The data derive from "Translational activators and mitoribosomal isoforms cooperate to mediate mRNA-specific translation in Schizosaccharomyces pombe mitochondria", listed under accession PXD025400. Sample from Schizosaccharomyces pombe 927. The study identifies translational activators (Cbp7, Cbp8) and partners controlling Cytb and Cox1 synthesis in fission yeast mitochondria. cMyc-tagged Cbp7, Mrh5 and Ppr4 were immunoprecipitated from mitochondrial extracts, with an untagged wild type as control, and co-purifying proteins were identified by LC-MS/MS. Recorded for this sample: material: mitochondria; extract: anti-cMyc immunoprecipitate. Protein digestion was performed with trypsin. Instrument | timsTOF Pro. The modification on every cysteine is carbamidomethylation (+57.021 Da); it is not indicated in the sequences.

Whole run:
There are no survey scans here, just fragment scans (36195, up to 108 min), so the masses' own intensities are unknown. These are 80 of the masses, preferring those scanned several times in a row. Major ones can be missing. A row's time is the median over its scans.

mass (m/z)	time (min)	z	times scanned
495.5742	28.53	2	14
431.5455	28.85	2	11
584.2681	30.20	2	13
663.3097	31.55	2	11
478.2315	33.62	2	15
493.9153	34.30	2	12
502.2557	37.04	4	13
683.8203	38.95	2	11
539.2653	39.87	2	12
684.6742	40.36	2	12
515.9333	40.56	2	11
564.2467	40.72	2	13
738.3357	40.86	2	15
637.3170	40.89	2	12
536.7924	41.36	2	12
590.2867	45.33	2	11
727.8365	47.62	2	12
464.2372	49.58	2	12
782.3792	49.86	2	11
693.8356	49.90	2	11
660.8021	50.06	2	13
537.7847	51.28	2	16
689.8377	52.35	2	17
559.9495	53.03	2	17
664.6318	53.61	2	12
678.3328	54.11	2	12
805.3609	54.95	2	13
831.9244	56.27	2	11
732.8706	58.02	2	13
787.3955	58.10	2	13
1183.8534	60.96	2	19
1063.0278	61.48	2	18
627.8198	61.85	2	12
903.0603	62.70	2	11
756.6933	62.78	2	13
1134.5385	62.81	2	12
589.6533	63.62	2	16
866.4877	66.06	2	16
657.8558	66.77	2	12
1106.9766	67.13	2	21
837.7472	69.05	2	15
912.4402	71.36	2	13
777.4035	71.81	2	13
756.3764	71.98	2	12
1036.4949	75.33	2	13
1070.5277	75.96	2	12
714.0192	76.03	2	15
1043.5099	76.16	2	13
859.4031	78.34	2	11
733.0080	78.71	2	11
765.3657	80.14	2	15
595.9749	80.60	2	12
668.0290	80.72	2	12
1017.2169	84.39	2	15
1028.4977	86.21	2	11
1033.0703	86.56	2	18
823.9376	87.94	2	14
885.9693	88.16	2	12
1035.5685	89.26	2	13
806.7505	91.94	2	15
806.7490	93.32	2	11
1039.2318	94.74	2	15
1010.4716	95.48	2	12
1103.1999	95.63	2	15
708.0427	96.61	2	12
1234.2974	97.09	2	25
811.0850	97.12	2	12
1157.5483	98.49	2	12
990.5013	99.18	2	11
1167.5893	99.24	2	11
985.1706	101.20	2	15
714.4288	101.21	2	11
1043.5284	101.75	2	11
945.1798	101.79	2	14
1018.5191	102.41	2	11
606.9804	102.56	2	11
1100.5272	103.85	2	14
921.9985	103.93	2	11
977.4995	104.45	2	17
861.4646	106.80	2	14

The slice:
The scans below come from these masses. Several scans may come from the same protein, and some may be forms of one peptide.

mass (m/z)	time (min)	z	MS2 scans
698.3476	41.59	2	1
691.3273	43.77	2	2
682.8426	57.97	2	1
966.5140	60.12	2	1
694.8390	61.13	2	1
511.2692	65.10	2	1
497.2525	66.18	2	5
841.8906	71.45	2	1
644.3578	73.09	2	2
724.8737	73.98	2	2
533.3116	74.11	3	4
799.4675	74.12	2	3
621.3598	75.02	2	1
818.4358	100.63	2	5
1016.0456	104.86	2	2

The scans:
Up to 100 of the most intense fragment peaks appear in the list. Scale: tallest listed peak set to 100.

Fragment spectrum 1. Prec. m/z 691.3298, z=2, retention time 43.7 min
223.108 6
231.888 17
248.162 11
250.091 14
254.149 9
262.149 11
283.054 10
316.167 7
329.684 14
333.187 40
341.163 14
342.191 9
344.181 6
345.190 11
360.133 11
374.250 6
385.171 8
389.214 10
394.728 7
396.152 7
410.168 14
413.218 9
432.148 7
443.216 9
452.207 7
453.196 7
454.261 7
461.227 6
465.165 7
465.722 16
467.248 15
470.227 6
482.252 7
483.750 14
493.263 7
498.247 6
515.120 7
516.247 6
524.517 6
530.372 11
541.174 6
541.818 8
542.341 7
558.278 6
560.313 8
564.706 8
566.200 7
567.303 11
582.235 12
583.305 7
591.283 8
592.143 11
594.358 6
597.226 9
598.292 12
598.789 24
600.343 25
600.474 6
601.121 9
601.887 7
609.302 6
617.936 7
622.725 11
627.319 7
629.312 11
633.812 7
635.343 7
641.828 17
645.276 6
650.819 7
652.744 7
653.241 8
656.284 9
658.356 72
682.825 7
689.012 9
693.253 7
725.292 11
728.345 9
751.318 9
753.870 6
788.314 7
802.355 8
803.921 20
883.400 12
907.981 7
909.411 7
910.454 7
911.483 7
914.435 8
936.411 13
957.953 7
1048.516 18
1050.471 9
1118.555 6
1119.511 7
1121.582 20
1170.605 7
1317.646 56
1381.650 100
Match: unknown

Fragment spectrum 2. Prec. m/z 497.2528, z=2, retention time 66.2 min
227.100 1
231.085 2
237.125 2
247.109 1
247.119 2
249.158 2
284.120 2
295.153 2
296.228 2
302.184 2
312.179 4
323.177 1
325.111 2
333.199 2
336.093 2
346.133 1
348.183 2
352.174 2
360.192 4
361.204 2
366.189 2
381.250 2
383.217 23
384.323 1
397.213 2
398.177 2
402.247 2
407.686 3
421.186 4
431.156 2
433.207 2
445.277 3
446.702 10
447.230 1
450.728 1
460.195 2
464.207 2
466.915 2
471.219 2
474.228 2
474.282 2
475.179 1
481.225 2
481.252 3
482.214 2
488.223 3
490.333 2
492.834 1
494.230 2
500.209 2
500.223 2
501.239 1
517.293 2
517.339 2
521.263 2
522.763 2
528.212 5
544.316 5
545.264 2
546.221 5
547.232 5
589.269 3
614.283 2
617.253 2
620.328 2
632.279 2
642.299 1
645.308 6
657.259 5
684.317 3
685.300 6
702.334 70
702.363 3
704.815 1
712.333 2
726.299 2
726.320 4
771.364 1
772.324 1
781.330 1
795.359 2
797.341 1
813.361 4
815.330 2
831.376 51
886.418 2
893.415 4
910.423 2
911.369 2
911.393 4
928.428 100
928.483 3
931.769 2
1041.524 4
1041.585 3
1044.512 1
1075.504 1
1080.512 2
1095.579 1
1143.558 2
Match: unknown

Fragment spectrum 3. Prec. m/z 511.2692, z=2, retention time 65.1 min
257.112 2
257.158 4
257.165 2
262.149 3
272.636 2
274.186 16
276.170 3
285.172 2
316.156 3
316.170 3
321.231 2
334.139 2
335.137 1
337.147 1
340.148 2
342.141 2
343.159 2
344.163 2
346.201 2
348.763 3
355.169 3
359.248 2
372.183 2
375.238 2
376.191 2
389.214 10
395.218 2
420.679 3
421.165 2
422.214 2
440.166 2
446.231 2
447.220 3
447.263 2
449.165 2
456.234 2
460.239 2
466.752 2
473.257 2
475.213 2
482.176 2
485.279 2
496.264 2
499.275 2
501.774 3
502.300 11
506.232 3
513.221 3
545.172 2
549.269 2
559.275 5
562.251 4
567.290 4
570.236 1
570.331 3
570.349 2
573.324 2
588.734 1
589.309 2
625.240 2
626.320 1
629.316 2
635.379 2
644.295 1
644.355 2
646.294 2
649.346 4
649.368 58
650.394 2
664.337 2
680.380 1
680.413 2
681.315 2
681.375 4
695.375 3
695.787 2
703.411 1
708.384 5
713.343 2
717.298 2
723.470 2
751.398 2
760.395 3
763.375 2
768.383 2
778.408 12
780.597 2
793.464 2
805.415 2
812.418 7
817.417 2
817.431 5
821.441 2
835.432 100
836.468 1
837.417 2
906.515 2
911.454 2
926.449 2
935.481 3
Match: SVGEFLDVR, probability 99%
Identified fragments:
m/z 257.158: y2-NH3
m/z 274.186: y2
m/z 334.139: internal GEF
m/z 372.183: y3-NH3
m/z 389.214: y3
m/z 502.300: y4
m/z 649.368: y5
m/z 760.395: y6-H2O
m/z 778.408: y6
m/z 817.417: y7-H2O
m/z 835.432: y7

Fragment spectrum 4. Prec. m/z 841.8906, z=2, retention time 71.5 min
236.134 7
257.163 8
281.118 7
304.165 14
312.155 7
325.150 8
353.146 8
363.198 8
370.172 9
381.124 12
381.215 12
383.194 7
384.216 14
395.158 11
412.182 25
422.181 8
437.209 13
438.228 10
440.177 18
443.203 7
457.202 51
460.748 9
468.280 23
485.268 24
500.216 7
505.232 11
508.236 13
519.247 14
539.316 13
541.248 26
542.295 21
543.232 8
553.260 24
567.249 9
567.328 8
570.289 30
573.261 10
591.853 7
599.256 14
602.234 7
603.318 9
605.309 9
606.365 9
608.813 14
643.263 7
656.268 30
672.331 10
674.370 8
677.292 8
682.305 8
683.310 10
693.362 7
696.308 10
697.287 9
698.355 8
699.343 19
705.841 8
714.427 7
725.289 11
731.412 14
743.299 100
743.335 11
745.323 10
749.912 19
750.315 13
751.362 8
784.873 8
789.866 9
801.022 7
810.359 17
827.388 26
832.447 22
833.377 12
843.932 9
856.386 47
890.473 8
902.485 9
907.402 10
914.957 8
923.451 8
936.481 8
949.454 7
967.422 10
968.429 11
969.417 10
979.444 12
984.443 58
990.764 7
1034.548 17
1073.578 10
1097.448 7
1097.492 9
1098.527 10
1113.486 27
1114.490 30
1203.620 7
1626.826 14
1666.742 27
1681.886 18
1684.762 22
Match: DLNNLEQISDCYAK, probability 99%
Identified fragments:
m/z 325.150: b3-H2O
m/z 381.215: y3
m/z 440.177: b4-NH3
m/z 457.202: b4
m/z 541.248: y4
m/z 542.295: a5
m/z 553.260: b5-NH3
m/z 570.289: b5
m/z 656.268: y5
m/z 682.305: b6-NH3
m/z 725.289: y6-H2O
m/z 743.299: y6
m/z 810.359: b7-NH3
m/z 827.388: b7
m/z 833.377: precursor-NH3++
m/z 856.386: y7
m/z 923.451: b8-NH3
m/z 967.422: y8-NH3
m/z 968.429: y8-NH3 iso1
m/z 984.443: y8
m/z 1113.486: y9
m/z 1114.490: y9 iso1

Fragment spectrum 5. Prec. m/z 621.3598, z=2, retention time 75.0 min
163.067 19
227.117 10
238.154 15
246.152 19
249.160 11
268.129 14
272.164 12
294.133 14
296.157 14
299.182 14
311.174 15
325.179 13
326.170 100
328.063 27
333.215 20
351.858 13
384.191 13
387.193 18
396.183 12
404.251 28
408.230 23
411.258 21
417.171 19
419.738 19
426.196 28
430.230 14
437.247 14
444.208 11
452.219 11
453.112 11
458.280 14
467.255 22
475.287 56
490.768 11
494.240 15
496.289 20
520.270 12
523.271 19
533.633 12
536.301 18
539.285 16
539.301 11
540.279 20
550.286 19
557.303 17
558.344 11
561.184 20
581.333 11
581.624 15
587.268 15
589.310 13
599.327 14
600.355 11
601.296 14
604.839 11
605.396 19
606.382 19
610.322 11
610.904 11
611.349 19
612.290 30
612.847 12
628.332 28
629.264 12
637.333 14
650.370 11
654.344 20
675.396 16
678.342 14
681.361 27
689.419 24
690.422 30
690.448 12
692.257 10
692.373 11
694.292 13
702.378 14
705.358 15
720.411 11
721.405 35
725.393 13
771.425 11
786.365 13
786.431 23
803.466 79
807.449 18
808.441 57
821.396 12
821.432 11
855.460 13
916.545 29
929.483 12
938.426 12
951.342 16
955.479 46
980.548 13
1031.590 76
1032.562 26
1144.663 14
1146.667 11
Match: PLDINTIAASVK, probability 99%
Identified fragments:
m/z 326.170: b3
m/z 333.215: y3
m/z 404.251: y4
m/z 444.208: internal DINT
m/z 475.287: y5
m/z 612.847: precursor-NH3++
m/z 654.344: b6
m/z 689.419: y7
m/z 786.431: y8-NH3
m/z 803.466: y8
m/z 821.432: b8-NH3
m/z 916.545: y9
m/z 1031.590: y10
m/z 1144.663: y11

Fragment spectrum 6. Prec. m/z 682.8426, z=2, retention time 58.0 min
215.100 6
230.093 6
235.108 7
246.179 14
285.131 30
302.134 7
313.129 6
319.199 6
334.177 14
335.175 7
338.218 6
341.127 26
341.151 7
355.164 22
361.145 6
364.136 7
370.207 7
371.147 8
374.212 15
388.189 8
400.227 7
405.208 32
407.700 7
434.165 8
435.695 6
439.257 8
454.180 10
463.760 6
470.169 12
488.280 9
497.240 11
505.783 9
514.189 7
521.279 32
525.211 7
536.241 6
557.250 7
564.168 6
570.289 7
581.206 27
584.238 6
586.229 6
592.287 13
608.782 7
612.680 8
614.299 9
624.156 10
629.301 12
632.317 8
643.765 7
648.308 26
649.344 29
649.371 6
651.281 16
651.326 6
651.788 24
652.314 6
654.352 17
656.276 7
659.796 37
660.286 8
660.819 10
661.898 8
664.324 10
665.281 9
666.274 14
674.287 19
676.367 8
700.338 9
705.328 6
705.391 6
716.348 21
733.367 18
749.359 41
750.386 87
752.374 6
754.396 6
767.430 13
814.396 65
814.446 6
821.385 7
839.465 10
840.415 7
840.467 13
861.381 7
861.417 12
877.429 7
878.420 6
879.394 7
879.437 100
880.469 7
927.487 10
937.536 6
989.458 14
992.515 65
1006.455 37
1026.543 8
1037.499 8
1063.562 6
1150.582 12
Match: VDSALETQFAAGR, probability 99%
Identified fragments:
m/z 215.100: b2
m/z 302.134: b3
m/z 355.164: b4-H2O
m/z 374.212: y4
m/z 521.279: y5
m/z 632.317: y6-NH3
m/z 649.344: y6
m/z 716.348: b7
m/z 733.367: y7-NH3
m/z 750.386: y7
m/z 861.417: y8-H2O
m/z 879.437: y8
m/z 992.515: y9
m/z 1063.562: y10
m/z 1150.582: y11

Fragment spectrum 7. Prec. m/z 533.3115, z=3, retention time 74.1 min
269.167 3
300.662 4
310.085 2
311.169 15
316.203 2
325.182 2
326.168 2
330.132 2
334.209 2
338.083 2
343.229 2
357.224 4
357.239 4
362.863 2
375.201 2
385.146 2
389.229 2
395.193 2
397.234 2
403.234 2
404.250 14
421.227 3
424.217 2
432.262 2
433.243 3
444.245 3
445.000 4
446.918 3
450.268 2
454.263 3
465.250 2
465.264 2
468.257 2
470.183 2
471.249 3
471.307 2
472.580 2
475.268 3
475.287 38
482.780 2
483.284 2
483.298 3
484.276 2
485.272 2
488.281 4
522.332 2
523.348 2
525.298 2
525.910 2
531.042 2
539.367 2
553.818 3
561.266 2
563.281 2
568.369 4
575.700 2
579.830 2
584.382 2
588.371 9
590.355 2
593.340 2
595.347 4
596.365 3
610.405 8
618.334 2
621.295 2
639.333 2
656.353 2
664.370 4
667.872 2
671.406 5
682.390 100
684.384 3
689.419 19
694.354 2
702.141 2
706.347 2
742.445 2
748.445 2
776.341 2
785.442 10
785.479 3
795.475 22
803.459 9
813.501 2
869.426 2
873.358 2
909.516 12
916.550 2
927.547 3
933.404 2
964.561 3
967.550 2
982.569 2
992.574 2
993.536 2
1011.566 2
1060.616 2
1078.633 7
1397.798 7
Relative to scan 5, the neutral mass is about 356.21 Da heavier. Shared peaks include that scan's y4, y5, y7, y8 and y9. Shifted by that mass: that scan's b3 to 682.390 (b6 here).
Match: SIRPLDINTIAASVK, probability 99%
Identified fragments:
m/z 326.168: internal PLD
m/z 357.224: b3
m/z 404.250: y4
m/z 450.268: y9-NH3++
m/z 475.287: y5
m/z 553.818: b10-NH3++
m/z 588.371: y6
m/z 664.370: b6-H2O
m/z 667.872: b13-H2O++
m/z 671.406: y7-H2O
m/z 682.390: b6
m/z 689.419: y7
m/z 795.475: b7
m/z 803.459: y8
m/z 909.516: b8
m/z 916.550: y9
m/z 993.536: b9-NH3
m/z 1397.798: y13

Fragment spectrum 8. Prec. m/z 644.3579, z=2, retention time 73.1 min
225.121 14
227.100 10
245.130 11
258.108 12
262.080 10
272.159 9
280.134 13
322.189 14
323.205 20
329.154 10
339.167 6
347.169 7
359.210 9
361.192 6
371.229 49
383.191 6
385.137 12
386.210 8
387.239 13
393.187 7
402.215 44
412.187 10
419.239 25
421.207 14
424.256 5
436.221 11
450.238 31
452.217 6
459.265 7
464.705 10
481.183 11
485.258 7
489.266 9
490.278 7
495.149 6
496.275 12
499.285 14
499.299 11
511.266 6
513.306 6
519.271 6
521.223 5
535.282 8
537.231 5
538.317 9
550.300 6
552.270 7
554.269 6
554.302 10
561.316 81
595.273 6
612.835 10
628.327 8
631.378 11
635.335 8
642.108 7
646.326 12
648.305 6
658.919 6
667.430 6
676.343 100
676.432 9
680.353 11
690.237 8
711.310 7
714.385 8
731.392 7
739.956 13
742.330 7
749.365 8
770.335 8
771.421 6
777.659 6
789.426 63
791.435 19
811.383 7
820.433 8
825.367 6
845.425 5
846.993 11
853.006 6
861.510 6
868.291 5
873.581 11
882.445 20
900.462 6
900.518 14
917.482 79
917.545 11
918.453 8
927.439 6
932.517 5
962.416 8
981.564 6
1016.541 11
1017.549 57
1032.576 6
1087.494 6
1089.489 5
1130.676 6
Match: SAIVQIDAAPFR, probability 99%
Identified fragments:
m/z 245.130: internal PF
m/z 258.108: internal DAA
m/z 272.159: b3
m/z 322.189: y2
m/z 371.229: b4
m/z 386.210: y7-H2O++
m/z 402.215: y3-NH3
m/z 419.239: y3
m/z 450.238: y8-H2O++
m/z 490.278: y4
m/z 499.285: b5
m/z 561.316: y5
m/z 676.343: y6
m/z 771.421: y7-H2O
m/z 789.426: y7
m/z 900.462: y8-NH3
m/z 917.482: y8
m/z 1016.541: y9

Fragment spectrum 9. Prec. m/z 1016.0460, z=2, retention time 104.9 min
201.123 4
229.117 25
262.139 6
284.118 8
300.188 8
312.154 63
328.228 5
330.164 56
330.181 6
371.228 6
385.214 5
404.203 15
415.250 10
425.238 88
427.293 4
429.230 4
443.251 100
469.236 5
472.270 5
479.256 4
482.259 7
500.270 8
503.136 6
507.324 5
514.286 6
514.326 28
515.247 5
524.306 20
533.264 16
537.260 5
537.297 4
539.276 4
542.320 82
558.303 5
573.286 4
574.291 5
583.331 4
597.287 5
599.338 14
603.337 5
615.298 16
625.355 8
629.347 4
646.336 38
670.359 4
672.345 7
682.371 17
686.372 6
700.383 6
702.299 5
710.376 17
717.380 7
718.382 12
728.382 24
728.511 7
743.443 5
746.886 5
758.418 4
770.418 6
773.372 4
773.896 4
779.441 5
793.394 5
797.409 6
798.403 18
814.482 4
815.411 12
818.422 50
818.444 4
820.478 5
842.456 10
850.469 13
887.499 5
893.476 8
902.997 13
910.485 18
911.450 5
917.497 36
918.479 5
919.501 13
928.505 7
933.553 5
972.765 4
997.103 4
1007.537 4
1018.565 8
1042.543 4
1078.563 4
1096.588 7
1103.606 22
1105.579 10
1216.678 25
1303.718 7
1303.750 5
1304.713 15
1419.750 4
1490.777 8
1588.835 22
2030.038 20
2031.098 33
Match: DITIVGESISVVTALEAADK, probability 99%
Identified fragments:
m/z 201.123: a2
m/z 229.117: b2
m/z 262.139: y2
m/z 312.154: b3-H2O
m/z 330.164: b3
m/z 371.228: internal TIVG
m/z 425.238: b4-H2O
m/z 427.293: internal ITIV
m/z 443.251: b4
m/z 500.270: y10-NH3++
m/z 514.326: a5
m/z 515.247: y5-H2O
m/z 524.306: b5-H2O
m/z 533.264: y5
m/z 542.320: b5
m/z 599.338: b6
m/z 646.336: y6
m/z 700.383: a7
m/z 710.376: b7-H2O
m/z 717.380: y7
m/z 728.382: b7
m/z 797.409: b8-H2O
m/z 815.411: b8
m/z 818.422: y8
m/z 842.456: y17-H2O++
m/z 893.476: y18-NH3++
m/z 910.485: b9-H2O
m/z 917.497: y9
m/z 928.505: b9
m/z 1007.537: precursor-NH3++
m/z 1096.588: b11-H2O
m/z 1103.606: y11
m/z 1216.678: y12
m/z 1303.718: y13
m/z 1588.835: y16
m/z 2031.098: precursor

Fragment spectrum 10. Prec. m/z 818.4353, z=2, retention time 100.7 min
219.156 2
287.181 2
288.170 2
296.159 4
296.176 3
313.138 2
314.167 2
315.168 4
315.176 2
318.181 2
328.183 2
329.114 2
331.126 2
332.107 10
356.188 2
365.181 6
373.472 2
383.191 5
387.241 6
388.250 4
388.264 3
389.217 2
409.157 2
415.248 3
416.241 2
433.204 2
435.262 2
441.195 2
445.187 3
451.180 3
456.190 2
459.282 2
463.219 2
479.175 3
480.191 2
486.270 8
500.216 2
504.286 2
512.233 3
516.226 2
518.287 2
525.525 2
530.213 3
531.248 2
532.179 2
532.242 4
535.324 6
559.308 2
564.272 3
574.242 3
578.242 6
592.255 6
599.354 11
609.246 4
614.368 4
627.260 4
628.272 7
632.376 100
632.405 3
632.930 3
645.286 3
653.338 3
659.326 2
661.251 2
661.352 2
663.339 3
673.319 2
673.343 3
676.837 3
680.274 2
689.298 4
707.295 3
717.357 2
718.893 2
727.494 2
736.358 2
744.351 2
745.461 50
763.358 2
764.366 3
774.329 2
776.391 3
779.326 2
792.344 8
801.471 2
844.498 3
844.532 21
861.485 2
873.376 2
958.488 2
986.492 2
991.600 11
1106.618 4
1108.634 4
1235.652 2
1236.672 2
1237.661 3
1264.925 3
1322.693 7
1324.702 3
Match: EALSEDFVLPFGLAK, probability 99%
Identified fragments:
m/z 296.159: b3-H2O
m/z 314.167: b3
m/z 318.181: internal FGL
m/z 332.107: internal SED
m/z 383.191: b4-H2O
m/z 388.250: y4
m/z 389.217: internal FGLA
m/z 479.175: internal SEDF
m/z 486.270: internal PFGLA
m/z 512.233: b5-H2O
m/z 535.324: y5
m/z 627.260: b6-H2O
m/z 632.376: y6
m/z 653.338: y12-NH3++
m/z 745.461: y7
m/z 774.329: b7-H2O
m/z 792.344: b7
m/z 844.532: y8
m/z 986.492: b9-H2O
m/z 991.600: y9
m/z 1106.618: y10
m/z 1235.652: y11
m/z 1322.693: y12

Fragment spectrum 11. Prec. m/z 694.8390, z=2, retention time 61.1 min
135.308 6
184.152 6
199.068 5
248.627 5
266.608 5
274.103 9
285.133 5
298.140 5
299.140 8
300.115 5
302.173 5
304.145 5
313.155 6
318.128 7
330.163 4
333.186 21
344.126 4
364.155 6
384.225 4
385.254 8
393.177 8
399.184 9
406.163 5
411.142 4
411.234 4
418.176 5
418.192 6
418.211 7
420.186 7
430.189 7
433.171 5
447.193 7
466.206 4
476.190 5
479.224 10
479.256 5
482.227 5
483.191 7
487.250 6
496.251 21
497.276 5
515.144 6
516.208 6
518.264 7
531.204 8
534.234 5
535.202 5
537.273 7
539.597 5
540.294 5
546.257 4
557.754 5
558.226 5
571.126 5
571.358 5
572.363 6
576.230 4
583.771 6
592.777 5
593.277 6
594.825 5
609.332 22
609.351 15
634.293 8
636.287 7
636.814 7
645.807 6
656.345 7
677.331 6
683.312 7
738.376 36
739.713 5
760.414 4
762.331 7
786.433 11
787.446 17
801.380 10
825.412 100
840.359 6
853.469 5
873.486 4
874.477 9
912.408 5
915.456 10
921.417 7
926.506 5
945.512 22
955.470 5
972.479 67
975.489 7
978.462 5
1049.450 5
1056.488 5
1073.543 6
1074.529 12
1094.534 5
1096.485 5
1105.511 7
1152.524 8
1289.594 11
Match: VSETFSEIYASR, probability 99%
Identified fragments:
m/z 298.140: b3-H2O
m/z 318.128: internal SET
m/z 330.163: internal SEI
m/z 333.186: y3
m/z 399.184: b4-H2O
m/z 479.224: y4-NH3
m/z 496.251: y4
m/z 537.273: y9++
m/z 546.257: b5-H2O
m/z 592.777: y10-H2O++
m/z 593.277: y10-NH3++
m/z 609.332: y5
m/z 636.287: y11-H2O++
m/z 738.376: y6
m/z 762.331: b7-H2O
m/z 825.412: y7
m/z 955.470: y8-NH3
m/z 972.479: y8
m/z 1056.488: b9
m/z 1073.543: y9
m/z 1289.594: y11

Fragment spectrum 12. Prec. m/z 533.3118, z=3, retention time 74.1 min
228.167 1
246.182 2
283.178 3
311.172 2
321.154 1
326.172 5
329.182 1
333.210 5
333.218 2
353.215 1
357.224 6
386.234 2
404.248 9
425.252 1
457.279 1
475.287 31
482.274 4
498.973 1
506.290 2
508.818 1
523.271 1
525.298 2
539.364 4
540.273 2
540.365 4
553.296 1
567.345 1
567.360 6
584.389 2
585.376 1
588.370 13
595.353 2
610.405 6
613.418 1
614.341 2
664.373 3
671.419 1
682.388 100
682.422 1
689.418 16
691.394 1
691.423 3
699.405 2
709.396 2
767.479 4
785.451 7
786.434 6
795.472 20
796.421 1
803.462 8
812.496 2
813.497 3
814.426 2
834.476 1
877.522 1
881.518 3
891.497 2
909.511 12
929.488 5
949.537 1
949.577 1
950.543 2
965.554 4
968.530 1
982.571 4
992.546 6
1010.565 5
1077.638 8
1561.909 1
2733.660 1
The same precursor as scan 7 and at about the same time. The peaks in common include that scan's b6, b7, b8, y4, y5, y6, y7 and y8.
Match: SIRPLDINTIAASVK, probability 99%
Identified fragments:
m/z 246.182: y2
m/z 311.172: internal INT-H2O
m/z 326.172: internal PLD
m/z 329.182: internal INT
m/z 333.210: y3
m/z 357.224: b3
m/z 386.234: y4-H2O
m/z 404.248: y4
m/z 457.279: y5-H2O
m/z 475.287: y5
m/z 482.274: internal RPLD
m/z 539.364: a5
m/z 553.296: internal PLDIN
m/z 567.360: b5
m/z 588.370: y6
m/z 664.373: b6-H2O
m/z 682.388: b6
m/z 689.418: y7
m/z 699.405: y13++
m/z 767.479: a7
m/z 785.451: y8-H2O
m/z 786.434: y8-NH3
m/z 795.472: b7
m/z 803.462: y8
m/z 881.518: a8
m/z 891.497: b8-H2O
m/z 909.511: b8
m/z 982.571: a9
m/z 992.546: b9-H2O
m/z 1010.565: b9

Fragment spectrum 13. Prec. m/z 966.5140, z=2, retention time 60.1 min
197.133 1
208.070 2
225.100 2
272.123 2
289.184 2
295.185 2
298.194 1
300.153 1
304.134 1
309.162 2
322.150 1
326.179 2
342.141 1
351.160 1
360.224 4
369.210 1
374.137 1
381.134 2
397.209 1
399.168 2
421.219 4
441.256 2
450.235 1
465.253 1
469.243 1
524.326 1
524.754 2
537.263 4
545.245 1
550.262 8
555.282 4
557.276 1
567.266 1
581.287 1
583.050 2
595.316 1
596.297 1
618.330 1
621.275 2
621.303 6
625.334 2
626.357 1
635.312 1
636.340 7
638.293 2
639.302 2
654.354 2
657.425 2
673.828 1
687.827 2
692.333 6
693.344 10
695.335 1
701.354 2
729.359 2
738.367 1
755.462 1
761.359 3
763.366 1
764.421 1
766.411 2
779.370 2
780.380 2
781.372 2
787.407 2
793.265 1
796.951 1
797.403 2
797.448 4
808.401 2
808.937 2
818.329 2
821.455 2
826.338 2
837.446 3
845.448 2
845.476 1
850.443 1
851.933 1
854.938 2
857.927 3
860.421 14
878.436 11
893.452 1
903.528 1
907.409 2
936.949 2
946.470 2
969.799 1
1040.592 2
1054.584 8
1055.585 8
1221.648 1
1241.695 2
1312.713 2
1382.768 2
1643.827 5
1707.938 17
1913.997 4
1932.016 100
Match: SHPVEAASVPNADVVVAAAK, probability 99%
Identified fragments:
m/z 225.100: b2
m/z 272.123: internal EAA
m/z 289.184: y3
m/z 300.153: internal VEA
m/z 322.150: b3
m/z 360.224: y4
m/z 397.209: internal PVEA
m/z 421.219: b4
m/z 550.262: b5
m/z 596.297: internal PNADVV
m/z 621.303: b6
m/z 638.293: b13++
m/z 657.425: y7
m/z 687.827: b14++
m/z 692.333: b7
m/z 761.359: b8-H2O
m/z 779.370: b8
m/z 796.951: y17-H2O++
m/z 845.476: y18-H2O++
m/z 850.443: a9
m/z 857.927: b18++
m/z 860.421: b9-H2O
m/z 878.436: b9
m/z 893.452: b19++
m/z 1054.584: y11
m/z 1055.585: y11 iso1
m/z 1382.768: y15
m/z 1643.827: b17
m/z 1707.938: y18
m/z 1932.016: precursor

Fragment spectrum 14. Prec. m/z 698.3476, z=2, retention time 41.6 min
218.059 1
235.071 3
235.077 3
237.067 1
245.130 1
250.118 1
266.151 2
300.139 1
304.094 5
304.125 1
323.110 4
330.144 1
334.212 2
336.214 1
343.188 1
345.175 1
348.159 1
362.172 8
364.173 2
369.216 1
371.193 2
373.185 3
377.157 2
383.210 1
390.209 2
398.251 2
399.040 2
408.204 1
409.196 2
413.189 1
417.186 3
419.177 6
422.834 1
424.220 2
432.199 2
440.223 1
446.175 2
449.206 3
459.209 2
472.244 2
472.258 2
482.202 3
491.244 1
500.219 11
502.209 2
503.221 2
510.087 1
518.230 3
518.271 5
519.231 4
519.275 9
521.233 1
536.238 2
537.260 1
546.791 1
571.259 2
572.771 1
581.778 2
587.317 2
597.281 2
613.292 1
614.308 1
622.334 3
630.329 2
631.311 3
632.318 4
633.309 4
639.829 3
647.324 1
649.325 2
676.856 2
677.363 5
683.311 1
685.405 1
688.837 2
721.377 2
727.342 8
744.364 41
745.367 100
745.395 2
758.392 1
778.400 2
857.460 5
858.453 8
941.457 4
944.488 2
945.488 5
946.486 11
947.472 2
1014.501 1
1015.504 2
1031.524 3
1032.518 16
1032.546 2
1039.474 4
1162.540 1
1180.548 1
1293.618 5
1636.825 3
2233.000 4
Match: none found
Some peaks fit a peptide that may have been co-isolated: TLM[Oxidation]SSIPEQSGAR, charge 2, m/z 696.84; its peaks: b3 362.172, y4 390.209, b4 449.206, y5 518.271, b5 536.238, b6 649.325, y7 744.364

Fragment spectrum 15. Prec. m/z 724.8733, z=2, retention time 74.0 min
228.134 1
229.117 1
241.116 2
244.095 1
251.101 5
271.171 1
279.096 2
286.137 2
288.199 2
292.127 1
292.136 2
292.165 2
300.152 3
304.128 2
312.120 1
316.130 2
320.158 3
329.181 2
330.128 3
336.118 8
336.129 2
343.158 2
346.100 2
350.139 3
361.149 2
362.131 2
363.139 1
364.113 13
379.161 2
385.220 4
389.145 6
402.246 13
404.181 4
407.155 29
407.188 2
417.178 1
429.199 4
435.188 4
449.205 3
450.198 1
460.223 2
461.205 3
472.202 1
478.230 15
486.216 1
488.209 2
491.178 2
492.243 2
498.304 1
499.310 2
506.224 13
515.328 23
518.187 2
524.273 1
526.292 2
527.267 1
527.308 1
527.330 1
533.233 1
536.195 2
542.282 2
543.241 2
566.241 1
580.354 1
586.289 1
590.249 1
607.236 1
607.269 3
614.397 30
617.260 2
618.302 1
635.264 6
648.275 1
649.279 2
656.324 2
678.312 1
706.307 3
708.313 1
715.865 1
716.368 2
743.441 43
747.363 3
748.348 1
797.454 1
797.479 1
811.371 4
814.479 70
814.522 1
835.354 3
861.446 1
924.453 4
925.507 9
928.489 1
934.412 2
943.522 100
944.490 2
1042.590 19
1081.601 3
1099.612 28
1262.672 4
Match: ADYGVEAEVINLR, probability 99%
Identified fragments:
m/z 228.134: internal IN
m/z 229.117: internal VE
m/z 251.101: internal DY-CO
m/z 279.096: internal DY
m/z 288.199: y2
m/z 300.152: internal VEA
m/z 312.120: internal EAE-H2O
m/z 320.158: internal YGV
m/z 330.128: internal EAE
m/z 336.118: internal DYG
m/z 350.139: b3
m/z 379.161: a4
m/z 385.220: y3-NH3
m/z 389.145: b4-H2O
m/z 402.246: y3
m/z 407.155: b4
m/z 429.199: internal VEAE
m/z 435.188: internal DYGV
m/z 449.205: internal YGVE
m/z 478.230: a5
m/z 488.209: b5-H2O
m/z 498.304: y4-NH3
m/z 506.224: b5
m/z 515.328: y4
m/z 607.269: a6
m/z 614.397: y5
m/z 617.260: b6-H2O
m/z 635.264: b6
m/z 678.312: a7
m/z 706.307: b7
m/z 715.865: precursor-H2O++
m/z 716.368: precursor-NH3++
m/z 743.441: y6
m/z 797.454: y7-NH3
m/z 814.479: y7
m/z 835.354: b8
m/z 925.507: y8-H2O
m/z 934.412: b9
m/z 943.522: y8
m/z 1042.590: y9
m/z 1081.601: y10-H2O
m/z 1099.612: y10
m/z 1262.672: y11

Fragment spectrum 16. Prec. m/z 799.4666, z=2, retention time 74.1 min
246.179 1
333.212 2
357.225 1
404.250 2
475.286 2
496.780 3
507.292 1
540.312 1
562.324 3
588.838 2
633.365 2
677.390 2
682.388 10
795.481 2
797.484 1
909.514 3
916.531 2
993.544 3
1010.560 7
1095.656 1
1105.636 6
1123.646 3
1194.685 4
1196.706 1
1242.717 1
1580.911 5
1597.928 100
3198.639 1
The same neutral mass as scan 12, in a different charge state and at about the same time. The peaks in common include that scan's b6, b7, b8, b9, y2, y3, y4 and y5.
Match: SIRPLDINTIAASVK, probability 99%
Identified fragments:
m/z 246.179: y2
m/z 333.212: y3
m/z 357.225: b3
m/z 404.250: y4
m/z 475.286: y5
m/z 496.780: b9-H2O++
m/z 562.324: b10++
m/z 588.838: b11-H2O++
m/z 633.365: b12++
m/z 682.388: b6
m/z 795.481: b7
m/z 909.514: b8
m/z 993.544: b9-NH3
m/z 1010.560: b9
m/z 1095.656: a10
m/z 1105.636: b10-H2O
m/z 1123.646: b10
m/z 1194.685: b11
m/z 1597.928: precursor

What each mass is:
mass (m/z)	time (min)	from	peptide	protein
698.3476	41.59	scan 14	unassigned	-
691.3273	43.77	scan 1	unassigned	-
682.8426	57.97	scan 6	VDSALETQFAAGR	rps801 (or a close relative)
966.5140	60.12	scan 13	SHPVEAASVPNADVVVAAAK	pdb1
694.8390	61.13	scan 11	VSETFSEIYASR	SPCC306.02c
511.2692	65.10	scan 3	SVGEFLDVR	SPCC306.02c
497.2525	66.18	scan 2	unassigned	-
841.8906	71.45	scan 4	DLNNLEQISDCYAK	SPAC2C4.10c
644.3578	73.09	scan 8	SAIVQIDAAPFR	rps801 (or a close relative)
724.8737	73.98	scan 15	ADYGVEAEVINLR	pdb1
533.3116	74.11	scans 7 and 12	SIRPLDINTIAASVK	pdb1
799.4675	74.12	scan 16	SIRPLDINTIAASVK	pdb1
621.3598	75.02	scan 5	PLDINTIAASVK	pdb1
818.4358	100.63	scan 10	EALSEDFVLPFGLAK	pdb1
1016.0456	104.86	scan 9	DITIVGESISVVTALEAADK	pdb1

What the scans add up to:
- Scans 3 and 11: 2 peptides of PRA1-like protein (SPCC306.02c, Q9UUN5). These scans cover residues 11-22 and 31-39 of its 171 residues.
- Scans 5, 7, 9, 10, 12, 13, 15 and 16: 6 peptides of Pyruvate dehydrogenase E1 component subunit beta, mitochondrial (pdb1, Q09171). These scans cover residues 220-234, 241-260, 263-290 and 341-360 of its 366 residues.
- Scans 6 and 8: 2 peptides of Small ribosomal subunit protein eS8A (rps801, O14049). These scans cover residues 99-110 and 152-164 of its 200 residues. Each could also come from a close relative.